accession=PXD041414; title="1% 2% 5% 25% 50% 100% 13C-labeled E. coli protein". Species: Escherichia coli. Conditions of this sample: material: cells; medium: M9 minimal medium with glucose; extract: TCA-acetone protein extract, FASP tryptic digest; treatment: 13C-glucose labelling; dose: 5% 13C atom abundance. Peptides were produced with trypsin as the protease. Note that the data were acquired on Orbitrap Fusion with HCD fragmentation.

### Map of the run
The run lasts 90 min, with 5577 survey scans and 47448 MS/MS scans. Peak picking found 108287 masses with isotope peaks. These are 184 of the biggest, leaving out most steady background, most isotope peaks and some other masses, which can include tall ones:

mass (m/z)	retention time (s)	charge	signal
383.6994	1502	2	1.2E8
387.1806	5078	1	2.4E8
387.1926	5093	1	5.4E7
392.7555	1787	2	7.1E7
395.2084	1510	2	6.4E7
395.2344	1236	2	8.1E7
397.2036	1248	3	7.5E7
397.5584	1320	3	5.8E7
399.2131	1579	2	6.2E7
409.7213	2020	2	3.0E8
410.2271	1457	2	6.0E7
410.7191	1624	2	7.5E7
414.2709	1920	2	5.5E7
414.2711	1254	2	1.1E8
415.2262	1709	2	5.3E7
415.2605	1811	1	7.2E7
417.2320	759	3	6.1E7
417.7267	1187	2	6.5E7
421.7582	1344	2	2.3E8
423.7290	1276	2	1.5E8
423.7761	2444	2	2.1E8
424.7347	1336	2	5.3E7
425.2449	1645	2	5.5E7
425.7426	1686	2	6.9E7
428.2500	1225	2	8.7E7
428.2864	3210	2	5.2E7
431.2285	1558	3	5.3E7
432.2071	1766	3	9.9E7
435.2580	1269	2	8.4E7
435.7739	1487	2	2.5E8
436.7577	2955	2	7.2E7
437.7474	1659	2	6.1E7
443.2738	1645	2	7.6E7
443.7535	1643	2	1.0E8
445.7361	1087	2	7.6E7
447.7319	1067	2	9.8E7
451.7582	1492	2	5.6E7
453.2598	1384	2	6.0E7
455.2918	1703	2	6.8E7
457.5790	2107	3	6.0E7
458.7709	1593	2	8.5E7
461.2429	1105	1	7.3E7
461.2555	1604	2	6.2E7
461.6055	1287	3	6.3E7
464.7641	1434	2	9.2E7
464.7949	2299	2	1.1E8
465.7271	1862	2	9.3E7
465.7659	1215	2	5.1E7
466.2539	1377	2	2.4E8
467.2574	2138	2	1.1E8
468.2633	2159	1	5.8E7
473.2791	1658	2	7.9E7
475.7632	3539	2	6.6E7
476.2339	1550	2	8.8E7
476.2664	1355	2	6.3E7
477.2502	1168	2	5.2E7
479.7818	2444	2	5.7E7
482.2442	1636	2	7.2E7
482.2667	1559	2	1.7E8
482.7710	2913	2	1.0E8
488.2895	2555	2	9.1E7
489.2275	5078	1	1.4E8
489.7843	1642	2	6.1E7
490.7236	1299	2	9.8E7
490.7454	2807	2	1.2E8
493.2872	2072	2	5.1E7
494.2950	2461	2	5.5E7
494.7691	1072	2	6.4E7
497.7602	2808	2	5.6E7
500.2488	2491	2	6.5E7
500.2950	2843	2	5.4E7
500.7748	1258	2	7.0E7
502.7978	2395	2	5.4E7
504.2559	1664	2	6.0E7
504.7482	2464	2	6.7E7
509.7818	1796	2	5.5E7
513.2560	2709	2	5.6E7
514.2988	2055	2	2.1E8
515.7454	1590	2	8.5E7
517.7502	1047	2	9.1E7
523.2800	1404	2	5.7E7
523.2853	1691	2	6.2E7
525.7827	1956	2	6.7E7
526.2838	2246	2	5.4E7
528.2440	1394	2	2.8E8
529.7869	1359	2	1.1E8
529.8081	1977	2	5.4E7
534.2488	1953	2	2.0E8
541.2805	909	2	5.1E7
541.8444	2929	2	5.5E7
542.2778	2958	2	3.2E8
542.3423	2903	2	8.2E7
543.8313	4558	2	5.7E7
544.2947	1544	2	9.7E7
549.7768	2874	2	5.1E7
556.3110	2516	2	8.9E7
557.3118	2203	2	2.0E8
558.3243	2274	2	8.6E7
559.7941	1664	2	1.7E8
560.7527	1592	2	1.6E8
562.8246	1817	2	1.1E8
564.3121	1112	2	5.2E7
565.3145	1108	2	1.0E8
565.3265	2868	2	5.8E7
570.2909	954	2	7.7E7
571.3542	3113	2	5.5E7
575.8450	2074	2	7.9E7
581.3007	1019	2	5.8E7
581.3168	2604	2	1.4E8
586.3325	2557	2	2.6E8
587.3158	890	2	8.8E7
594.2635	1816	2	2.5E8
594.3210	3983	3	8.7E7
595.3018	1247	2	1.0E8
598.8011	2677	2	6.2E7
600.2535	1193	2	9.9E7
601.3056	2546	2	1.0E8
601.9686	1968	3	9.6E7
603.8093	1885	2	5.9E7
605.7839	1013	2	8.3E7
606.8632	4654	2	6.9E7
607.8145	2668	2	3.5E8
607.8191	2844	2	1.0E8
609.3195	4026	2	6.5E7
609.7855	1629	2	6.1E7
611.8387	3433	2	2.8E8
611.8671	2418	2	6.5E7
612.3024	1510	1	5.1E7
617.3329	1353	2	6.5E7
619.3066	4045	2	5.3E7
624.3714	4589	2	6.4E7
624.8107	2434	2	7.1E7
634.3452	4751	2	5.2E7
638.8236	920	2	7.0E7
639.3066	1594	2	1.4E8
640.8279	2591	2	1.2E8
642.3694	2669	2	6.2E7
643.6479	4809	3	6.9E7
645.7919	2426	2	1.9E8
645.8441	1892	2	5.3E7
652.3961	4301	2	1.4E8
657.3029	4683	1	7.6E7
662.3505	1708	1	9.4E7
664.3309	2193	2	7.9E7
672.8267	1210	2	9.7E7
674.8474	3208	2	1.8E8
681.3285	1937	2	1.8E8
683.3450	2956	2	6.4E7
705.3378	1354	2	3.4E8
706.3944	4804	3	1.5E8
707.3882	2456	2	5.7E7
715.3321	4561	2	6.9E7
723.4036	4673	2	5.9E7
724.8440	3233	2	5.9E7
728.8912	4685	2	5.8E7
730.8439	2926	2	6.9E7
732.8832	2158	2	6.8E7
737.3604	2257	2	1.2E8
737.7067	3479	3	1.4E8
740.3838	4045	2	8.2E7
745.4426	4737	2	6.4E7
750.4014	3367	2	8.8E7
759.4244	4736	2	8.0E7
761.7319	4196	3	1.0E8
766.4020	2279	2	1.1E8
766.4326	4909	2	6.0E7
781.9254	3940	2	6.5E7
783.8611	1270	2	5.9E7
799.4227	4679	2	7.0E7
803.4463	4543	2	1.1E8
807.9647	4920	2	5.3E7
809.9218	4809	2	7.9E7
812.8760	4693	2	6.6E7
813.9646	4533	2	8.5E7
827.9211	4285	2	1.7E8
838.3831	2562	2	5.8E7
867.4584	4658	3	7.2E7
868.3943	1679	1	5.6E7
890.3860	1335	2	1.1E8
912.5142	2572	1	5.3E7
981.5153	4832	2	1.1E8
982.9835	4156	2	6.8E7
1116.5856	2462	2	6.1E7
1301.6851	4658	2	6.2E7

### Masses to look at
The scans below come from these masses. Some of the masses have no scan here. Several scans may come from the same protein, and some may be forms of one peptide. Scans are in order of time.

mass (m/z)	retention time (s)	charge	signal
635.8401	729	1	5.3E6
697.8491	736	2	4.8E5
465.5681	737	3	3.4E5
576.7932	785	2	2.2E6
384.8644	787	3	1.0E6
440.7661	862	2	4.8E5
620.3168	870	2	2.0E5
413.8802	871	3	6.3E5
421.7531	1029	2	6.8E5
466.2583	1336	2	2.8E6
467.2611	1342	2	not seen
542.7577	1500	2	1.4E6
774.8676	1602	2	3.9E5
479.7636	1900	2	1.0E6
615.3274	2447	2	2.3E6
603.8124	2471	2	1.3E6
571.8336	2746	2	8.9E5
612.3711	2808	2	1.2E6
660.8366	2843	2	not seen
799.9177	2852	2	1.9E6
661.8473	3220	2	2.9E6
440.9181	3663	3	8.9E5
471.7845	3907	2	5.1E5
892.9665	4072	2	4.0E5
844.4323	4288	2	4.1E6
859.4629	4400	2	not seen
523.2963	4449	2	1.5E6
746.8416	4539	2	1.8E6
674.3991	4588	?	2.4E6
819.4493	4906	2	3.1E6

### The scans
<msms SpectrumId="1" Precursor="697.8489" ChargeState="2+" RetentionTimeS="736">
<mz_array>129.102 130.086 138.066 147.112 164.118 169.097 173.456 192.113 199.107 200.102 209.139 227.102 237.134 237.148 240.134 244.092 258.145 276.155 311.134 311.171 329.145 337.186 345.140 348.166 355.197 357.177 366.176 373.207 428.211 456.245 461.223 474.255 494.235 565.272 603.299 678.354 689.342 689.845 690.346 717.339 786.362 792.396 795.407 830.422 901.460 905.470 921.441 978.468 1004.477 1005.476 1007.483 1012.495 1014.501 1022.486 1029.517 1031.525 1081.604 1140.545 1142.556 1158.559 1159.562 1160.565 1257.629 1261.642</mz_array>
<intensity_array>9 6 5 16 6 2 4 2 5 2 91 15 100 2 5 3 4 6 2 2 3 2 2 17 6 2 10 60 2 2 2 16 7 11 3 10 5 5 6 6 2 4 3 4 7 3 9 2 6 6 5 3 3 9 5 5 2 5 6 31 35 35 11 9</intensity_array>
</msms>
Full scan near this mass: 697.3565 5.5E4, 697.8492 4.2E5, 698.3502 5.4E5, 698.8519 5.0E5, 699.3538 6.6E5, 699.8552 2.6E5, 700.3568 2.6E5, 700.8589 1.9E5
Best candidate: HVEQALNETPEK
Estimated confidence: confident, 99%
From: Glucans biosynthesis glucosyltransferase H (mdoH, P62518)
Annotated peaks:
129.10	y1-H2O
130.09	y1-NH3
147.11	y1
199.11	internal TP
200.10	internal QA
209.14	a2
227.10	internal PE
237.13	b2
244.09	internal NE
258.15	y2-H2O
276.16	y2
311.13	internal EQA-H2O
329.15	internal EQA
345.14	internal NET
348.17	b3-H2O
355.20	y3-H2O
357.18	internal VEQ
366.18	b3
373.21	y3
428.21	internal VEQA
456.25	y4-H2O
461.22	b8^2
474.26	y4
494.24	b4
565.27	b5
603.30	y5
678.35	b6
717.34	y6
792.40	b7
830.42	y7
901.46	y8
921.44	b8
1004.48	b9-H2O
1005.48	b9-H2O 13C
1012.50	y9-NH3
1022.49	b9
1029.52	y9
1140.55	y10-H2O
1158.56	y10
1159.56	y10 13C
1160.57	y10 13C2
1257.63	y11

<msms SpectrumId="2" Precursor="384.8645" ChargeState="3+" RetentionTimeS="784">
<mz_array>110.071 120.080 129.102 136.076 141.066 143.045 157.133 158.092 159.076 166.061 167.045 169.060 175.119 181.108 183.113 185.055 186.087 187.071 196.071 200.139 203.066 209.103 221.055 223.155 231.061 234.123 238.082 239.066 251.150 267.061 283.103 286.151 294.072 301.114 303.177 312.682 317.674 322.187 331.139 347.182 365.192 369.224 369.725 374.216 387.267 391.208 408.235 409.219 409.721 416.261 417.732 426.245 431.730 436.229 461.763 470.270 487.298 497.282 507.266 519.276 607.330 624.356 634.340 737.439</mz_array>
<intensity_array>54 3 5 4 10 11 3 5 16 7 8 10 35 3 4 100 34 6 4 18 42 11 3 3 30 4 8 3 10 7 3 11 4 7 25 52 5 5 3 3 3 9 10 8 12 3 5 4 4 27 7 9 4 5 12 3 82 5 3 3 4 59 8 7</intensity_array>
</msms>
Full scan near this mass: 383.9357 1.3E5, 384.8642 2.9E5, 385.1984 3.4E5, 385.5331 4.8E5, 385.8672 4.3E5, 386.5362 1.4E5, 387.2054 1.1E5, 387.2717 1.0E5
Best candidate: DDANIHAIQR
Estimated confidence: confident, 99%
From: Phosphoheptose isomerase (gmhA, P63225)
Annotated peaks:
110.07	immonium H
158.09	y1-NH3
159.08	internal DA-CO
175.12	y1
181.11	internal HA-CO
186.09	internal AN
187.07	internal DA
203.07	a2
209.10	internal HA
223.16	internal IH-CO
231.06	b2
251.15	internal IH
286.15	y2-NH3
301.11	internal DAN
303.18	y2
312.68	y5^2
322.19	internal IHA
365.19	internal NIH
369.22	y6^2
416.26	y3
417.73	y7-NH3^2
426.25	y7^2
436.23	internal ANIH
461.76	y8^2
470.27	y4-NH3
487.30	y4
519.28	y9^2
607.33	y5-NH3
624.36	y5
737.44	y6

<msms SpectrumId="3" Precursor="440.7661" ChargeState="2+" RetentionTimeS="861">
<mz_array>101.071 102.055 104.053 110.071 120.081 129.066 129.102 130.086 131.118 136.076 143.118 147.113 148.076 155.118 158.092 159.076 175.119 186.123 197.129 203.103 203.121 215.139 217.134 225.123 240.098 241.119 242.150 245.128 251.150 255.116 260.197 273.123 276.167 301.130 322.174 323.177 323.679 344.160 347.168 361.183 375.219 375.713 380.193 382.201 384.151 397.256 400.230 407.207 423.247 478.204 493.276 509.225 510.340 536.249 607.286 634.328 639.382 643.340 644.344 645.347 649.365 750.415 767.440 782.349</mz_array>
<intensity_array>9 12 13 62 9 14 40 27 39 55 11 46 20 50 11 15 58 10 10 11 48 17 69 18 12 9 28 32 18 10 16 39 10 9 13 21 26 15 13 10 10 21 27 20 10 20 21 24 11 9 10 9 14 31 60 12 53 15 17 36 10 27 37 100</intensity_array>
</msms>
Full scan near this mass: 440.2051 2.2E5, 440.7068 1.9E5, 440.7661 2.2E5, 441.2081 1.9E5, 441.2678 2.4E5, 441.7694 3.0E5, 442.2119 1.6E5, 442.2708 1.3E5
Best candidate: IQEIHIK
Estimated confidence: confident, 99%
From: Phosphoheptose isomerase (gmhA, P63225)
Annotated peaks:
101.07	immonium Q
102.06	immonium E
110.07	immonium H
129.10	y1-H2O
130.09	y1-NH3
147.11	y1
225.12	b2-NH3
242.15	b2
260.20	y2
375.22	y6-H2O^2
375.71	y6-NH3^2
380.19	internal EIH
397.26	y3
493.28	internal EIHI
510.34	y4
639.38	y5
750.42	y6-NH3
767.44	y6

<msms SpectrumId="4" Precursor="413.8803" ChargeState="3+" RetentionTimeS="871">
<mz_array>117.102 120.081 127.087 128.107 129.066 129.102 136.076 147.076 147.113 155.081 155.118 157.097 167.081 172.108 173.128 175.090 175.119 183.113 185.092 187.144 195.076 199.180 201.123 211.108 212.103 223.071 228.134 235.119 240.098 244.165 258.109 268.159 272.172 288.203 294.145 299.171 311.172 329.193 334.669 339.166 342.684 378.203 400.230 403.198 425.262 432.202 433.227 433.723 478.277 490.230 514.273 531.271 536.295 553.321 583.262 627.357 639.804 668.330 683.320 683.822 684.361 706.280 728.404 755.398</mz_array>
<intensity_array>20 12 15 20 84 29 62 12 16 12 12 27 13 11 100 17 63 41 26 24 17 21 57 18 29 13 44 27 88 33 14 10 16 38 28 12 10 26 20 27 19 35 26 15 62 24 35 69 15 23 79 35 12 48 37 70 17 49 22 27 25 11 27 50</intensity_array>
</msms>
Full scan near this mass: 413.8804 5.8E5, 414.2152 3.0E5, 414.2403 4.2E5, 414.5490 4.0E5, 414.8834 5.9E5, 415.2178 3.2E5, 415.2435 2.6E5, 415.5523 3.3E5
Best candidate: EQVQAMQHLR
Estimated confidence: confident, 99%
From: Nicotinate phosphoribosyltransferase (pncB, Q8XDE8)
Annotated peaks:
175.12	y1
240.10	b2-H2O
258.11	b2
288.20	y2
299.17	internal VQA
339.17	b3-H2O
342.68	y5^2
378.20	y6^2
425.26	y3
433.72	y7-NH3^2
536.30	y4-NH3
553.32	y4
684.36	y5
755.40	y6

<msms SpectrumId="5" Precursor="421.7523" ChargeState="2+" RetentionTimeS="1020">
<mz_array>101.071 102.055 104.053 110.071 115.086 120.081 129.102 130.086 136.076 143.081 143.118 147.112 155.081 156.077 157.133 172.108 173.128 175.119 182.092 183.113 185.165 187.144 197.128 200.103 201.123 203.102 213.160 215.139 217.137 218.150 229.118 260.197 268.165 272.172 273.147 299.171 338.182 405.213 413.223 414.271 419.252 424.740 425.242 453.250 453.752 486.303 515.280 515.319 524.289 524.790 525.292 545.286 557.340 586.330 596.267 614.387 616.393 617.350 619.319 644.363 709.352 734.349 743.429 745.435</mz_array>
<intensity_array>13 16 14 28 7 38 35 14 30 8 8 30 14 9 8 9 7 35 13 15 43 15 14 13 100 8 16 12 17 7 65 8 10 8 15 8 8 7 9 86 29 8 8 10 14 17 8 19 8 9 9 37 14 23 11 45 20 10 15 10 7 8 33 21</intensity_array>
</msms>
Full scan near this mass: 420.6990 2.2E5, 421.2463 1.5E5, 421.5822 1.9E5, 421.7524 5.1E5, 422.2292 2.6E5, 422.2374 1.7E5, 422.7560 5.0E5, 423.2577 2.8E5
Best candidate: VEVTPGLK
Estimated confidence: confident, 99%
From: Ribosomal large subunit pseudouridine synthase B (rluB, Q8X4Q8)
Annotated peaks:
102.06	immonium E
129.10	y1-H2O
130.09	y1-NH3
147.11	y1
201.12	a2
229.12	b2
260.20	y2
268.17	internal PGL
414.27	y4
515.32	y5
614.39	y6
743.43	y7

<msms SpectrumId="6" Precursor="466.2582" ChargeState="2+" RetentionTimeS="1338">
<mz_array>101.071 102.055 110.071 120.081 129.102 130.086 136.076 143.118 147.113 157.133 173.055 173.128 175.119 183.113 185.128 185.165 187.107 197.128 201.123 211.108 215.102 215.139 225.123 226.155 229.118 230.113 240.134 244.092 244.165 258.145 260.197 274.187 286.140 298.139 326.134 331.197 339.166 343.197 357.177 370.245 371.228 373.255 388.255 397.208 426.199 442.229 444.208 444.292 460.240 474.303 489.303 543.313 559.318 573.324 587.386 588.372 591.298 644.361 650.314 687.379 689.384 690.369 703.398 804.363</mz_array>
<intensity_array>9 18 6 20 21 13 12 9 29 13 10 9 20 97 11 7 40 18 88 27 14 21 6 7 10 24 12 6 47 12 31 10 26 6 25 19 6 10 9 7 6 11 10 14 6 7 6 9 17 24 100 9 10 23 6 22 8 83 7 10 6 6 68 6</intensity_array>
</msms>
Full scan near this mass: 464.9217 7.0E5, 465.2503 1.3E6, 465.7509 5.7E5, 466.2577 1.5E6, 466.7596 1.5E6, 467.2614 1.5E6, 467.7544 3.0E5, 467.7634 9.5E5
Best candidate: EVDVTQLK
Estimated confidence: confident, 99%
From: D-alanine--D-alanine ligase B (ddlB, Q8X9Y6)
Annotated peaks:
101.07	immonium Q
102.06	a1
129.10	y1-H2O
130.09	y1-NH3
147.11	y1
201.12	a2
211.11	b2-H2O
229.12	b2
260.20	y2
326.13	b3-H2O
343.20	y6-H2O^2
370.25	y3-H2O
371.23	y3-NH3
388.26	y3
444.21	internal DVTQ
489.30	y4
588.37	y5
703.40	y6
Apparently also in the isolation window: DGIAIESPK, 2+, precursor 465.25. Ions: b2 173.06, y2 244.17, b3 286.14, y3 331.20, b4 357.18, y4 460.24, y5 573.32, y6 644.36

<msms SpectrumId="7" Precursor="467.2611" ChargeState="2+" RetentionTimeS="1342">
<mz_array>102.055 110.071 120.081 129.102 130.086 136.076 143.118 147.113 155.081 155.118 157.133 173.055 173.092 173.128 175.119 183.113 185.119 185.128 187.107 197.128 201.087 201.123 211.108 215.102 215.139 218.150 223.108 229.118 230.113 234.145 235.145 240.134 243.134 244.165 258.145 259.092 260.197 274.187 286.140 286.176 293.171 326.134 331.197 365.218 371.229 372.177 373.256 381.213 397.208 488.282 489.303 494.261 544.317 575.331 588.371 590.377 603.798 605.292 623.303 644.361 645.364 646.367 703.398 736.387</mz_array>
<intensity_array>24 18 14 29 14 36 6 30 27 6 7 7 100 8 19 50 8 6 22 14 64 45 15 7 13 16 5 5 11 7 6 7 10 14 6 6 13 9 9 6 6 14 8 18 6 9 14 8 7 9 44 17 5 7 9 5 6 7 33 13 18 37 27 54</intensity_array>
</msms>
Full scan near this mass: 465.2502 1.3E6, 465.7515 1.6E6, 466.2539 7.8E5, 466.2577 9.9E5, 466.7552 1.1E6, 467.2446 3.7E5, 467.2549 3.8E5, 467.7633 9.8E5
Best candidate: EVDVTQLK as its M+2 isotope
Estimated confidence: confident, 99%
From: D-alanine--D-alanine ligase B (ddlB, Q8X9Y6)
Annotated peaks:
102.06	a1
129.10	y1-H2O
130.09	y1-NH3
147.11	y1
201.12	a2
211.11	b2-H2O
229.12	b2
260.20	y2
286.18	y5-NH3^2
326.13	b3-H2O
371.23	y3-NH3
489.30	y4
588.37	y5
703.40	y6

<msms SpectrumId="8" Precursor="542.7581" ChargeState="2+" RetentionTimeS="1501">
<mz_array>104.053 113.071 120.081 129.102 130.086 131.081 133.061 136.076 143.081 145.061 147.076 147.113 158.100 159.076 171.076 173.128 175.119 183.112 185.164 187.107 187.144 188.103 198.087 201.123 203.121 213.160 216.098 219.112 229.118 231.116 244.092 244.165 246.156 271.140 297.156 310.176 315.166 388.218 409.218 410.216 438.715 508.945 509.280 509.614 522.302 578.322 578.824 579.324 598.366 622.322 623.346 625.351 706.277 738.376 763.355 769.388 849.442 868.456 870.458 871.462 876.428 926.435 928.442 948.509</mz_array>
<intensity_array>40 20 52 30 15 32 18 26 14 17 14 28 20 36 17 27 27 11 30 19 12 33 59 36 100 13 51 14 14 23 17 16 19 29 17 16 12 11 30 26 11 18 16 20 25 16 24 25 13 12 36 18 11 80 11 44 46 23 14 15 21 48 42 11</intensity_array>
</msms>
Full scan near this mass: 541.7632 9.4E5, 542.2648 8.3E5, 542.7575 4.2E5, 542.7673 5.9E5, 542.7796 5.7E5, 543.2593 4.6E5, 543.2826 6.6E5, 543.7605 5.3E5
Best candidate: ASGMDTLYAR
Estimated confidence: confident, 99%
From: Glucans biosynthesis glucosyltransferase H (mdoH, P62518)
Annotated peaks:
104.05	immonium M
131.08	a2
136.08	immonium Y
159.08	b2
175.12	y1
188.10	a3
198.09	b3-H2O
216.10	b3
246.16	y2
409.22	y3
522.30	y4
623.35	y5
738.38	y6
926.44	y8

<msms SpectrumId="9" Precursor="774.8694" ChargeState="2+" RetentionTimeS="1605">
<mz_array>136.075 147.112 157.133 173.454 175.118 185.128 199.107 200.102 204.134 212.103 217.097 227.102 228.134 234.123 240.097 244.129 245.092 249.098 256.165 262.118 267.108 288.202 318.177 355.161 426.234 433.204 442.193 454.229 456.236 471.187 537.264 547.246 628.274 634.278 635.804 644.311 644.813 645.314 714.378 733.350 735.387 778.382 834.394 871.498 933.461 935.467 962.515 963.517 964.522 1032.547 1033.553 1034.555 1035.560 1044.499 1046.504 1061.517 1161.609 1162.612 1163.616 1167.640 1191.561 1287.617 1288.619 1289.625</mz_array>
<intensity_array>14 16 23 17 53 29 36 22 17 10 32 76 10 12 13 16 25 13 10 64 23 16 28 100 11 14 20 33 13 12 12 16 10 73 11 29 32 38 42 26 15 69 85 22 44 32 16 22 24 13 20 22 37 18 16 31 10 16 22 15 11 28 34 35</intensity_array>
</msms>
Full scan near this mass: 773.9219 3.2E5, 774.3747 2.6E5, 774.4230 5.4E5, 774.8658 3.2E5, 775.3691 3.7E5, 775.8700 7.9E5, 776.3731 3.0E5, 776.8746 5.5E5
Best candidate: FNPEQVTVSNDNGK
Estimated confidence: confident, 99%
From: Nicotinate phosphoribosyltransferase (pncB, Q8XDE8)
Annotated peaks:
147.11	y1
204.13	y2
234.12	a2
245.09	b2-NH3
262.12	b2
318.18	y3
355.16	internal PEQ
433.20	y4
454.23	internal PEQV
471.19	b4-NH3
547.25	y5
634.28	y6
635.80	y12-NH3^2
644.31	y12^2
644.81	y12^2 13C
645.31	y12^2 13C2
733.35	y7
834.39	y8
933.46	y9
1044.50	y10-NH3
1061.52	y10
1287.62	y12
1288.62	y12 13C
1289.63	y12 13C2

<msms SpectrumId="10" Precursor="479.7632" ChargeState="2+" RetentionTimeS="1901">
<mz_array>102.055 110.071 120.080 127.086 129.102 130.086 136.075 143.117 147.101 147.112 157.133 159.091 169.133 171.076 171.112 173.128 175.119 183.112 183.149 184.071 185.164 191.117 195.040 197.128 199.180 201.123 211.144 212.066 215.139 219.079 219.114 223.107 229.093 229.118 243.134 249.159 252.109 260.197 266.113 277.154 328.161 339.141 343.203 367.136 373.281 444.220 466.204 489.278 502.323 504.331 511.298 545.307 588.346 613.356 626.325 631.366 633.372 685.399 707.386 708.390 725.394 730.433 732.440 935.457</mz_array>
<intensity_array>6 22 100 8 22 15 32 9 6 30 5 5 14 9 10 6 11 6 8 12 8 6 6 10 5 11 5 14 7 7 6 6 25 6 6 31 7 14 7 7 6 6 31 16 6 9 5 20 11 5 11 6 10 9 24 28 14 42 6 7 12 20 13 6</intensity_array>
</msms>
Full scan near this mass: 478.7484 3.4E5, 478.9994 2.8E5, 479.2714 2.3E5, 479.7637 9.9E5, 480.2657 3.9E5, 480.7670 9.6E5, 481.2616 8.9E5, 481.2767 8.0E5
Best candidate: NNVEELLK
Estimated confidence: confident, 99%
From: Penicillin-binding protein activator LpoA (lpoA, P45464)
Annotated peaks:
102.06	immonium E
129.10	y1-H2O
130.09	y1-NH3
147.11	y1
212.07	b2-NH3
229.09	b2
260.20	y2
328.16	b3
373.28	y3
502.32	y4
613.36	y5-H2O
631.37	y5
730.43	y6

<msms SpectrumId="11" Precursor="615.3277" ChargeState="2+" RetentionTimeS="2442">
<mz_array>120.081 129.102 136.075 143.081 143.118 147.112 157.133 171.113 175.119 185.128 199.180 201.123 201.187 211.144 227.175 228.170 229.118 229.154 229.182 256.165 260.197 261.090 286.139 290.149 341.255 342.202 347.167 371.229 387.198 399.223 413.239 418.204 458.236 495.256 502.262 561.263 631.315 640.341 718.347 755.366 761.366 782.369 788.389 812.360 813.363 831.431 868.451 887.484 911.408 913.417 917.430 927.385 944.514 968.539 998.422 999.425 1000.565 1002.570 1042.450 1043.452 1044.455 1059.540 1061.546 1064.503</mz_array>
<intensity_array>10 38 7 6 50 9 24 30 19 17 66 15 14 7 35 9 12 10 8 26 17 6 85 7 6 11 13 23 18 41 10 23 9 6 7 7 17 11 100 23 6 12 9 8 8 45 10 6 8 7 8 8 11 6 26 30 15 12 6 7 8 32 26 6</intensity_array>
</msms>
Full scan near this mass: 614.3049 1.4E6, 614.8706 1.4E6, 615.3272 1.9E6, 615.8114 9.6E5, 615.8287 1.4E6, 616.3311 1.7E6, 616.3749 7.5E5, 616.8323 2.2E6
Best candidate: AVDLISNVAGDR
Estimated confidence: confident, 99%
From: Peptidase B (pepB, P37095)
Annotated peaks:
143.12	a2
171.11	b2
175.12	y1
199.18	internal LI-CO
201.12	internal IS
227.18	internal LI
229.12	internal DL
286.14	b3
290.15	y2
342.20	internal DLI
347.17	y3
371.23	a4
399.22	b4
418.20	y4
631.32	y6
718.35	y7
831.43	y8
944.51	y9
1059.54	y10

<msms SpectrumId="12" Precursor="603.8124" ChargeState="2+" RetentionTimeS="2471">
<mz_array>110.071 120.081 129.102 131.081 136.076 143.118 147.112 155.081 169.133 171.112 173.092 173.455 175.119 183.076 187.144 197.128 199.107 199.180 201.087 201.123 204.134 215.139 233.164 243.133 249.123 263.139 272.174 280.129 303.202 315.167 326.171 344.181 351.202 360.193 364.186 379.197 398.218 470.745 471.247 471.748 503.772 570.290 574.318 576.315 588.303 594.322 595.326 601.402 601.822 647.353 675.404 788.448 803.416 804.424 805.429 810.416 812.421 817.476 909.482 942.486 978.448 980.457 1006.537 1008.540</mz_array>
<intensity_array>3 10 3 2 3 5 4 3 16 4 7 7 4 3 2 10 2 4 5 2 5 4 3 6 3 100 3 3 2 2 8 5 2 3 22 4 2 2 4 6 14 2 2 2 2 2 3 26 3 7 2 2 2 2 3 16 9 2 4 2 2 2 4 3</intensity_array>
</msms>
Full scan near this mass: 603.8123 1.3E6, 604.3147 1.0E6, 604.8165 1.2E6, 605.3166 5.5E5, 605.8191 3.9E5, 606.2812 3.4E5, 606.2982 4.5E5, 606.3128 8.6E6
Best candidate: EAPVYAC(cam)LVGK
Estimated confidence: confident, 99%
From: Peptidase B (pepB, P37095)
Annotated peaks:
129.10	y1-H2O
136.08	immonium Y
147.11	y1
173.09	a2
183.08	b2-H2O
201.09	b2
204.13	y2
280.13	b3-H2O
303.20	y3
360.19	internal PVY
379.20	b4-H2O
503.77	y9^2
576.32	y5
647.35	y6
810.42	y7
909.48	y8
1006.54	y9

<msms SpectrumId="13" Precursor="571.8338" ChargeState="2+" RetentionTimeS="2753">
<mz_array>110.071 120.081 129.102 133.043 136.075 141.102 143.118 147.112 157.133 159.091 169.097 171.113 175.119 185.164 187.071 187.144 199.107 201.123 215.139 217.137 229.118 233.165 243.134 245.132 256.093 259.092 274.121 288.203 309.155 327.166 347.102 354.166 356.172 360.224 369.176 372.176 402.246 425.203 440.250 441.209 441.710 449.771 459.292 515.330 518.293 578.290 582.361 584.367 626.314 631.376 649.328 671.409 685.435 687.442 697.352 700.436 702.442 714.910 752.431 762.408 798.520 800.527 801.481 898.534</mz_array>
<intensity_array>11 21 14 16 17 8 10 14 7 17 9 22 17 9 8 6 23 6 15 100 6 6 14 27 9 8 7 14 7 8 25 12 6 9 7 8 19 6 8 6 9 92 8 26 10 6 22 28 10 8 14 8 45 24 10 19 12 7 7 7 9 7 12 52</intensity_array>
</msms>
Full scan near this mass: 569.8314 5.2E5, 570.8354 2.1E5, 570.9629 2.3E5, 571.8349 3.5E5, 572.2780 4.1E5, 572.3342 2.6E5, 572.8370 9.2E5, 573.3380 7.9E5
Best candidate: MLPTQLVNVK
Estimated confidence: confident, 99%
From: Penicillin-binding protein activator LpoA (lpoA, P45464)
Annotated peaks:
129.10	y1-H2O
147.11	y1
217.14	a2
245.13	b2
309.16	internal PTQ-H2O
327.17	internal PTQ
360.22	y3
440.25	internal LPTQ
449.77	y8^2
459.29	y4
700.44	y6
801.48	y7
898.53	y8
Apparently also in the isolation window: ADC(cam)LGIIGVAR, 2+, precursor 572.81. Ions: y1 175.12, b2 187.07, b3 347.10, y4 402.25, y5 515.33, y7 685.44, y8 798.52

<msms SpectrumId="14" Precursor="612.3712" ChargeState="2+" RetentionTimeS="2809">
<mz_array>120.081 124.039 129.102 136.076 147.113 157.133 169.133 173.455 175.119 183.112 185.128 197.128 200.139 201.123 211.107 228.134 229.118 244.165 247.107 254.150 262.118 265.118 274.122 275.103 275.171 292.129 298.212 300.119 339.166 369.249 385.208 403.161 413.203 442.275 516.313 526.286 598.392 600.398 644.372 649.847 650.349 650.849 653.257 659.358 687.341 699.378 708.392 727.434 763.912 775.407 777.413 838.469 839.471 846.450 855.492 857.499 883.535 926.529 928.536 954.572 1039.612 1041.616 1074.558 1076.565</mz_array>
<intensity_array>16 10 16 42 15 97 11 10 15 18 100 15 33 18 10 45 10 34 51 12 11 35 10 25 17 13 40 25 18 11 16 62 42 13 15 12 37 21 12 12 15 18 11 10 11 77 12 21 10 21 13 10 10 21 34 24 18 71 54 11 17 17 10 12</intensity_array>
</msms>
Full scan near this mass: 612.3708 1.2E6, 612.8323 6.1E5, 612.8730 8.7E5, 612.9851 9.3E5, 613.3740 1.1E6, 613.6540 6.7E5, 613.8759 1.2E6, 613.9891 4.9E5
Best candidate: ALIAQEPLLGAK
Estimated confidence: confident, 99%
From: Penicillin-binding protein activator LpoA (lpoA, P45464)
Annotated peaks:
129.10	y1-H2O
147.11	y1
157.13	a2
185.13	b2
200.14	y2-H2O
201.12	y2-NH3
275.17	y3
298.21	b3
369.25	b4
598.39	y6
727.43	y7
838.47	y8-NH3
839.47	y8-NH3 13C
855.49	y8
926.53	y9
1039.61	y10
Apparently also in the isolation window: EYQVQLDIAMQSGKPK, 3+, precursor 612.32. Ions: y2 244.17, y5 516.31, y6 644.37, y7 775.41, y8 846.45, y10 1074.56

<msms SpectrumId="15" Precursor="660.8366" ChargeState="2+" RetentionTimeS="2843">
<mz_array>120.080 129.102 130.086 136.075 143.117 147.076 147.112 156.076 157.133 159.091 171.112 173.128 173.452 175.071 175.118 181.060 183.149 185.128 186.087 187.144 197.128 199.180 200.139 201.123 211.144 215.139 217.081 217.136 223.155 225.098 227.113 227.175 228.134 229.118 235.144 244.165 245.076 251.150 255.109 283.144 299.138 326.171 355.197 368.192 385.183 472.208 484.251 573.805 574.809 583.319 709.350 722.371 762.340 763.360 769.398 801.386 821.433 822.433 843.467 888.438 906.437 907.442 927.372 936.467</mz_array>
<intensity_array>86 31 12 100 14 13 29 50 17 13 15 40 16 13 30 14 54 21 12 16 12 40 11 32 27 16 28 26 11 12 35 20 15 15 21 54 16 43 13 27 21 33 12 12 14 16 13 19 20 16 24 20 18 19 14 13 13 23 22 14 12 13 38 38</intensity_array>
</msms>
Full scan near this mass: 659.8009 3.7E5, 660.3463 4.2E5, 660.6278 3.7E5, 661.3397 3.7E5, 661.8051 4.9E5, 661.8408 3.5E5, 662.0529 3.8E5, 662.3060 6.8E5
Best candidate: SSPLDVSVYEPK
Estimated confidence: confident, 99%
From: Protein UshA (ushA, P07024)
Annotated peaks:
129.10	y1-H2O
130.09	y1-NH3
136.08	immonium Y
147.08	a2
147.11	y1
175.07	b2
244.17	y2
326.17	internal PLD
355.20	y3-H2O
573.81	y10^2
722.37	y6
821.43	y7
936.47	y8

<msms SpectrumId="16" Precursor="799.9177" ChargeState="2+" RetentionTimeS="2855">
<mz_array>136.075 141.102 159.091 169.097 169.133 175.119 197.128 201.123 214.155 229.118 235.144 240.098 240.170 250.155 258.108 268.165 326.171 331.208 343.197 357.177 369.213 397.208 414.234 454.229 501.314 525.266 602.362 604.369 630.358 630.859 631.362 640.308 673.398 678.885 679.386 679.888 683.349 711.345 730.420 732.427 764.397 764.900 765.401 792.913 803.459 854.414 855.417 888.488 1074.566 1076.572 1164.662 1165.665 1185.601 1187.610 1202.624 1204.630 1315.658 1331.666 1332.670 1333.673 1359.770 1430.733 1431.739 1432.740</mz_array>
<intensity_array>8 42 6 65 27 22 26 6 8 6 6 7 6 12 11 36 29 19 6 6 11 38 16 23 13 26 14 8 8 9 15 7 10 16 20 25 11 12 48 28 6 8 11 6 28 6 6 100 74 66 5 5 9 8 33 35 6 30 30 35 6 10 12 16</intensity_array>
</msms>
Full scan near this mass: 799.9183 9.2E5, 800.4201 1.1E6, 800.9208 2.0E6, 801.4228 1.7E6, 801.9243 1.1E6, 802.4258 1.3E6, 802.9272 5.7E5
Best candidate: APVEQWSAGATGLGVR
Estimated confidence: confident, 99%
From: Peptidase B (pepB, P37095)
Annotated peaks:
141.10	a2
159.09	immonium W
169.10	b2
169.13	internal PV-CO
175.12	y1
197.13	internal PV
201.12	internal VE-CO
229.12	internal VE
240.10	internal EQ-H2O
240.17	a3
250.16	b3-H2O
258.11	internal EQ
268.17	b3
326.17	internal PVE
331.21	y3
343.20	internal ATGL
357.18	internal VEQ
369.21	a4
397.21	b4
454.23	internal PVEQ
501.31	y5
525.27	b5
602.36	y6
640.31	internal PVEQW
673.40	y7
683.35	a6
711.35	b6
730.42	y8
764.40	y15^2
764.90	y15^2 13C
765.40	y15^2 13C2
888.49	y10
1074.57	y11
1185.60	y12-NH3
1202.62	y12
1331.67	y13
1332.67	y13 13C
1333.67	y13 13C2
1430.73	y14
1431.74	y14 13C
1432.74	y14 13C2

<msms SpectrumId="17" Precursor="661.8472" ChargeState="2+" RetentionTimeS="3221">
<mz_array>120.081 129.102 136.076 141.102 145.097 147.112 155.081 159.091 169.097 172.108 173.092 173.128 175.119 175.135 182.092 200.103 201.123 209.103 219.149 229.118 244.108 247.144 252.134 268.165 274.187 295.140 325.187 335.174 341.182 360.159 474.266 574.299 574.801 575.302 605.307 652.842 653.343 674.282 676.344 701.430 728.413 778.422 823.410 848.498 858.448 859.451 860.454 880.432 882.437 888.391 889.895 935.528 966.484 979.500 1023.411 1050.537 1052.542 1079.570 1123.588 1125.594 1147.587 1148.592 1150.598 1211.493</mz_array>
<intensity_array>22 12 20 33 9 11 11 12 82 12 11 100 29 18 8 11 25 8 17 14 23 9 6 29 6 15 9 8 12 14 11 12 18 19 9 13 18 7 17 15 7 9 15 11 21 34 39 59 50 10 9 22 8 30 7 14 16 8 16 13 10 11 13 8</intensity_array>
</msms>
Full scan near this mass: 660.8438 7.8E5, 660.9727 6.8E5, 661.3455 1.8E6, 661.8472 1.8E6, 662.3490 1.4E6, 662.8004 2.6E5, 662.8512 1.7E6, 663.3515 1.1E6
Best candidate: QAGMSFSQLVVR
Estimated confidence: confident, 99%
From: D-alanine--D-alanine ligase B (ddlB, Q8X9Y6)
Annotated peaks:
120.08	immonium F
172.11	a2
175.12	y1
182.09	b2-H2O
200.10	b2
274.19	y2
652.84	parent-H2O^2
653.34	parent-H2O^2 13C
701.43	y6
848.50	y7
935.53	y8
1123.59	y10
Apparently also in the isolation window: ATPAVGFAMGLER, 2+, precursor 660.34. Ions: b2 173.09, b4 341.18, y4 474.27, y5 605.31, y6 676.34, y7 823.41, y8 880.43, y9 979.50, y10 1050.54, y11 1147.59

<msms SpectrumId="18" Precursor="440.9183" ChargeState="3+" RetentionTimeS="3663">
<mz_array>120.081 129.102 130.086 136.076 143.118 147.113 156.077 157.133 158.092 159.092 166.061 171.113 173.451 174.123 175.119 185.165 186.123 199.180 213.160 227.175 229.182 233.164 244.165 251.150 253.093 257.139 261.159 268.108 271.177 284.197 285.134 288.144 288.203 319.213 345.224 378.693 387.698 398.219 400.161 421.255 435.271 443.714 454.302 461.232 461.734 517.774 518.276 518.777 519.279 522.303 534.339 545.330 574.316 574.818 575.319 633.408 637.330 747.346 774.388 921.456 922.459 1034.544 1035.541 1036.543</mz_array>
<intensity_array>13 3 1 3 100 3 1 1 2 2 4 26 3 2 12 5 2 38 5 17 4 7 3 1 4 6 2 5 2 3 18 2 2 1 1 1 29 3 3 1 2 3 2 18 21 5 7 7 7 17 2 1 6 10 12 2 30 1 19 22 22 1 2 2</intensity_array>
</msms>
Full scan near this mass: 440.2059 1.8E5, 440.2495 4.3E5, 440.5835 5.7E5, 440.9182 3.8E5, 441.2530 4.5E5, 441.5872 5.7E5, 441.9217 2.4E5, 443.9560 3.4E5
Best candidate: none found

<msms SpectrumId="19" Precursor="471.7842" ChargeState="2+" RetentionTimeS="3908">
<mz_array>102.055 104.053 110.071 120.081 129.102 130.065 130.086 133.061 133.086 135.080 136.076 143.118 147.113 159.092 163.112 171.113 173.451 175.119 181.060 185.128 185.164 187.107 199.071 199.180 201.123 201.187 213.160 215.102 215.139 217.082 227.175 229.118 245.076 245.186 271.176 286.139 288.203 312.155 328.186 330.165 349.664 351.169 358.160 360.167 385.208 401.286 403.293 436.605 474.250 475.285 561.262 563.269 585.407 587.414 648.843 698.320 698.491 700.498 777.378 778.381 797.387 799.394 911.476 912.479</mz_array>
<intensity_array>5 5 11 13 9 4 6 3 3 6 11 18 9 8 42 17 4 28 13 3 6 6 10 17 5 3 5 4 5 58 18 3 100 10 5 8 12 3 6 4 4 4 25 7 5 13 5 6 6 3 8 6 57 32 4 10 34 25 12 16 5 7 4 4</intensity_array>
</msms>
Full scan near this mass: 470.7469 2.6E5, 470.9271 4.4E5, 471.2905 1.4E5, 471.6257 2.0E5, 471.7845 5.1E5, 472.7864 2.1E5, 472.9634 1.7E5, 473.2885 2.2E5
Best candidate: DELLALIR
Estimated confidence: fairly confident, 95%
From: Magnesium and cobalt efflux protein CorC (corC, P0AE80)
Annotated peaks:
102.06	immonium E
175.12	y1
185.13	internal LA
199.18	internal LL-CO
217.08	a2
227.18	internal LL
245.08	b2
271.18	y2-NH3
288.20	y2
330.17	a3
358.16	b3
401.29	y3
585.41	y5
698.49	y6

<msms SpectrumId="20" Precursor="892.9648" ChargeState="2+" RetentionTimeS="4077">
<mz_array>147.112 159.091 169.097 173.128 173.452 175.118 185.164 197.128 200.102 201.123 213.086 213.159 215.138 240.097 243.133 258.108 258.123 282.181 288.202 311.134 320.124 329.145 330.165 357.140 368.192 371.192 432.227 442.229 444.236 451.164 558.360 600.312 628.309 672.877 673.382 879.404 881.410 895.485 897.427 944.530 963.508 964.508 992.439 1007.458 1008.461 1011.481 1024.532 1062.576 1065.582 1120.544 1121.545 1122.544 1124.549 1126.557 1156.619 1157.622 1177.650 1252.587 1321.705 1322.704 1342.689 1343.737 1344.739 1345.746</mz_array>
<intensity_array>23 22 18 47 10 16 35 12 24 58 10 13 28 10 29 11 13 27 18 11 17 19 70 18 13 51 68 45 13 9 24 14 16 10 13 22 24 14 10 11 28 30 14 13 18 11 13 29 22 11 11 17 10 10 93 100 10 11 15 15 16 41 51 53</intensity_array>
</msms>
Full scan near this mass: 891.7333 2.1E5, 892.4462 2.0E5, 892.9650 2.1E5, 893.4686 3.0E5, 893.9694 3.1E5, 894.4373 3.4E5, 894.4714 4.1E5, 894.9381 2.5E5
Best candidate: LEQAWPDSLADGQLIK as its M+1 isotope
Estimated confidence: confident, 99%
From: Glucans biosynthesis glucosyltransferase H (mdoH, P62518)
Annotated peaks:
147.11	y1
159.09	immonium W
215.14	a2
243.13	b2
311.13	internal EQA-H2O
329.15	internal EQA
371.19	b3
442.23	b4
558.36	y5
600.31	a5
628.31	b5
673.38	y6
944.53	y9
1156.62	y11
1157.62	y11 13C
1342.69	y12

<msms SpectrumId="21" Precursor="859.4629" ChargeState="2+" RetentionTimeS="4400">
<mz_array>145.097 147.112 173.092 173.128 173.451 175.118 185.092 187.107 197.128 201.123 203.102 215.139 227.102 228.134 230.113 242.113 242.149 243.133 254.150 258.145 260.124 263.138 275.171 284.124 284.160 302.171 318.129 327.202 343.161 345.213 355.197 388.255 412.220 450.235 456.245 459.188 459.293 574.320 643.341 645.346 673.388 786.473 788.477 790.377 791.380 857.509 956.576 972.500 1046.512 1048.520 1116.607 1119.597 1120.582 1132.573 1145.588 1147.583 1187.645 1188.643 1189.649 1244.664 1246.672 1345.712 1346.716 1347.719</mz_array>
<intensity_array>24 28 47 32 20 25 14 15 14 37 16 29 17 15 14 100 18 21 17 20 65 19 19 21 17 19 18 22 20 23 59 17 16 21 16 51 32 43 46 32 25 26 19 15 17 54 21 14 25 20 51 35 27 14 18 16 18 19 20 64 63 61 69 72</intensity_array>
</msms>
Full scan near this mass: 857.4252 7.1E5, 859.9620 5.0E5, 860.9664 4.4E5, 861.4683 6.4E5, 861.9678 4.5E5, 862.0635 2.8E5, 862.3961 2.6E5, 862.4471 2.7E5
Best candidate: TASITGAC(cam)VALVDALQK
Estimated confidence: confident, 99%
From: a variant or close relative of Ribonuclease PH (rph, P66680)
Annotated peaks:
145.10	a2
147.11	y1
173.09	b2
173.13	internal SI-CO
197.13	internal IT-H2O
201.12	internal SI
215.14	internal IT
230.11	internal TGA
242.11	b3-H2O
242.15	internal LQ
258.15	y2-NH3
260.12	b3
275.17	y2
284.16	internal SIT-H2O
302.17	internal SIT
355.20	b4-H2O
388.26	y3
456.25	b5-H2O
459.29	y4
574.32	y5
673.39	y6
786.47	y7
857.51	y8
956.58	y9
1116.61	y10
1187.65	y11
1188.64	y11 13C
1189.65	y11 13C2
1244.66	y12
1345.71	y13
1346.72	y13 13C
1347.72	y13 13C2

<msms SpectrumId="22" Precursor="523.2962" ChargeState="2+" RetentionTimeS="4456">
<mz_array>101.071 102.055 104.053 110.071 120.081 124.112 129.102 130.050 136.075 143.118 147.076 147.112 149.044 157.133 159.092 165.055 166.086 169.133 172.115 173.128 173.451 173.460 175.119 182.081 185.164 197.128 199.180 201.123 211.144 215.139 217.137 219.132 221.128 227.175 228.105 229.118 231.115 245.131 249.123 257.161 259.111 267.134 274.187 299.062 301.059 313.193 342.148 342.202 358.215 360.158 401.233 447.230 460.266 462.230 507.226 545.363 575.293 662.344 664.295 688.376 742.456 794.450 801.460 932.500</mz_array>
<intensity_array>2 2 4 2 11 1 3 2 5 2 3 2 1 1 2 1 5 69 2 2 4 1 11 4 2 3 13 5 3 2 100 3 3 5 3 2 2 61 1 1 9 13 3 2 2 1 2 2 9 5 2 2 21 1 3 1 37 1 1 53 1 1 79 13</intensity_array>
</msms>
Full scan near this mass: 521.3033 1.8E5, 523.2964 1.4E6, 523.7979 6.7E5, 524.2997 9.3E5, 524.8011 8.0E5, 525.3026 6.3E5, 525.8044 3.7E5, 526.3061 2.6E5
Best candidate: LMIIDWVR
Estimated confidence: confident, 99%
From: Peptidase B (pepB, P37095)
Annotated peaks:
104.05	immonium M
159.09	immonium W
175.12	y1
199.18	internal II-CO
201.12	internal ID-CO
217.14	a2
227.18	internal II
229.12	internal ID
245.13	b2
257.16	y2-NH3
274.19	y2
342.20	internal IID
358.22	b3
401.23	y6^2
460.27	y3
575.29	y4
688.38	y5
801.46	y6
932.50	y7

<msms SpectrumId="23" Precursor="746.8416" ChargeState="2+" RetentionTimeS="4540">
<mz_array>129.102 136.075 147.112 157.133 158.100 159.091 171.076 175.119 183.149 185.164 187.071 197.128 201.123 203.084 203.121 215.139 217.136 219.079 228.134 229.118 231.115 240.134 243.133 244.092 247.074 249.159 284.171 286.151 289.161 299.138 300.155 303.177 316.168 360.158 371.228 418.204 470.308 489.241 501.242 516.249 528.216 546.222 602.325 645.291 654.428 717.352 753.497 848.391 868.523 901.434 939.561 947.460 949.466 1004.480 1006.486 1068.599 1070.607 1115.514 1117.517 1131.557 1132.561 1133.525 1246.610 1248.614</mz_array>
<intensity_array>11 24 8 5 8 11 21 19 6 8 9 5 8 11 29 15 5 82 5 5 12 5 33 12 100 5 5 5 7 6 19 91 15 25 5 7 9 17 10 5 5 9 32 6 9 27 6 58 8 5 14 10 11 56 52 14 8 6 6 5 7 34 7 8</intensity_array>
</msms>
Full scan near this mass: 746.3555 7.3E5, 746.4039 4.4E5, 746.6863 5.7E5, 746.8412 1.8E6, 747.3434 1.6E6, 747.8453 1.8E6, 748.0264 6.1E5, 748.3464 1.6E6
Best candidate: DMLEGVMDIADQR
Estimated confidence: confident, 99%
From: Magnesium and cobalt efflux protein CorC (corC, P0AE80)
Annotated peaks:
175.12	y1
187.07	internal EG
201.12	internal DI-CO
203.12	internal VM-CO
215.14	internal LE-CO
219.08	a2
229.12	internal DI
231.12	internal VM
243.13	internal LE
244.09	internal DQ
247.07	b2
286.15	y2-NH3
300.16	internal LEG
303.18	y2
360.16	b3
418.20	y3
489.24	y4
528.22	b5-H2O
546.22	b5
602.33	y5
645.29	b6
717.35	y6
848.39	y7
947.46	y8
1004.48	y9
1115.51	y10-H2O
1133.53	y10
1246.61	y11

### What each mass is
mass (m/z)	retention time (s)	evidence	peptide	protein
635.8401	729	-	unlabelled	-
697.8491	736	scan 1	HVEQALNETPEK	mdoH
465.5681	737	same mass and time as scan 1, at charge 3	HVEQALNETPEK	mdoH
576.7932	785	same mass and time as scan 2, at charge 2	DDANIHAIQR	gmhA
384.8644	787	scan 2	DDANIHAIQR	gmhA
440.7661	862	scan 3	IQEIHIK	gmhA
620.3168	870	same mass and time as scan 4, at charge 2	EQVQAMQHLR	pncB
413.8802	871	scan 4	EQVQAMQHLR	pncB
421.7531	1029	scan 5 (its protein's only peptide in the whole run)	VEVTPGLK	rluB (rests on one peptide)
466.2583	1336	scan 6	EVDVTQLK	ddlB
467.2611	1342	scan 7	EVDVTQLK as its M+2 isotope	ddlB
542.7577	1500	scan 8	ASGMDTLYAR	mdoH
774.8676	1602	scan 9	FNPEQVTVSNDNGK	pncB
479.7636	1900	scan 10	NNVEELLK	lpoA
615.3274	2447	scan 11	AVDLISNVAGDR	pepB
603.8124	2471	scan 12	EAPVYAC(cam)LVGK	pepB
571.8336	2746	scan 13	MLPTQLVNVK	lpoA
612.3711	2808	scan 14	ALIAQEPLLGAK	lpoA
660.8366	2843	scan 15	SSPLDVSVYEPK	ushA
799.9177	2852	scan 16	APVEQWSAGATGLGVR	pepB
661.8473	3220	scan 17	QAGMSFSQLVVR	ddlB
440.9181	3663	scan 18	unlabelled	-
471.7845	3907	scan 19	DELLALIR	corC
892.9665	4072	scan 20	LEQAWPDSLADGQLIK as its M+1 isotope	mdoH
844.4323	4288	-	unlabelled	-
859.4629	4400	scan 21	TASITGAC(cam)VALVDALQK	a variant or close relative of rph
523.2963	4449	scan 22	LMIIDWVR	pepB
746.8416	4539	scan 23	DMLEGVMDIADQR	corC
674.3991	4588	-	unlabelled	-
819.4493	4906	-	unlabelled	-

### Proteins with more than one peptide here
- Scans 1, 8 and 20: 3 peptides of Glucans biosynthesis glucosyltransferase H (mdoH, P62518). These scans cover residues 55-70, 378-387 and 781-792 of its 847 residues.
- Scans 2 and 3: 2 peptides of Phosphoheptose isomerase (gmhA, P63225). These scans cover residues 23-32 and 171-177 of its 192 residues.
- Scans 4 and 9: 2 peptides of Nicotinate phosphoribosyltransferase (pncB, Q8XDE8). These scans cover residues 56-65 and 93-106 of its 400 residues.
- Scans 6, 7 and 17: 2 peptides of D-alanine--D-alanine ligase B (ddlB, Q8X9Y6). These scans cover residues 44-51 and 289-300 of its 306 residues.
- Scans 10, 13 and 14: 3 peptides of Penicillin-binding protein activator LpoA (lpoA, P45464). These scans cover residues 157-168, 240-249 and 390-397 of its 678 residues.
- Scans 11, 12, 16 and 22: 4 peptides of Peptidase B (pepB, P37095). These scans cover residues 104-111, 130-141, 185-195 and 404-419 of its 427 residues.
- Scans 19 and 23: 2 peptides of Magnesium and cobalt efflux protein CorC (corC, P0AE80). These scans cover residues 35-42 and 56-68 of its 292 residues.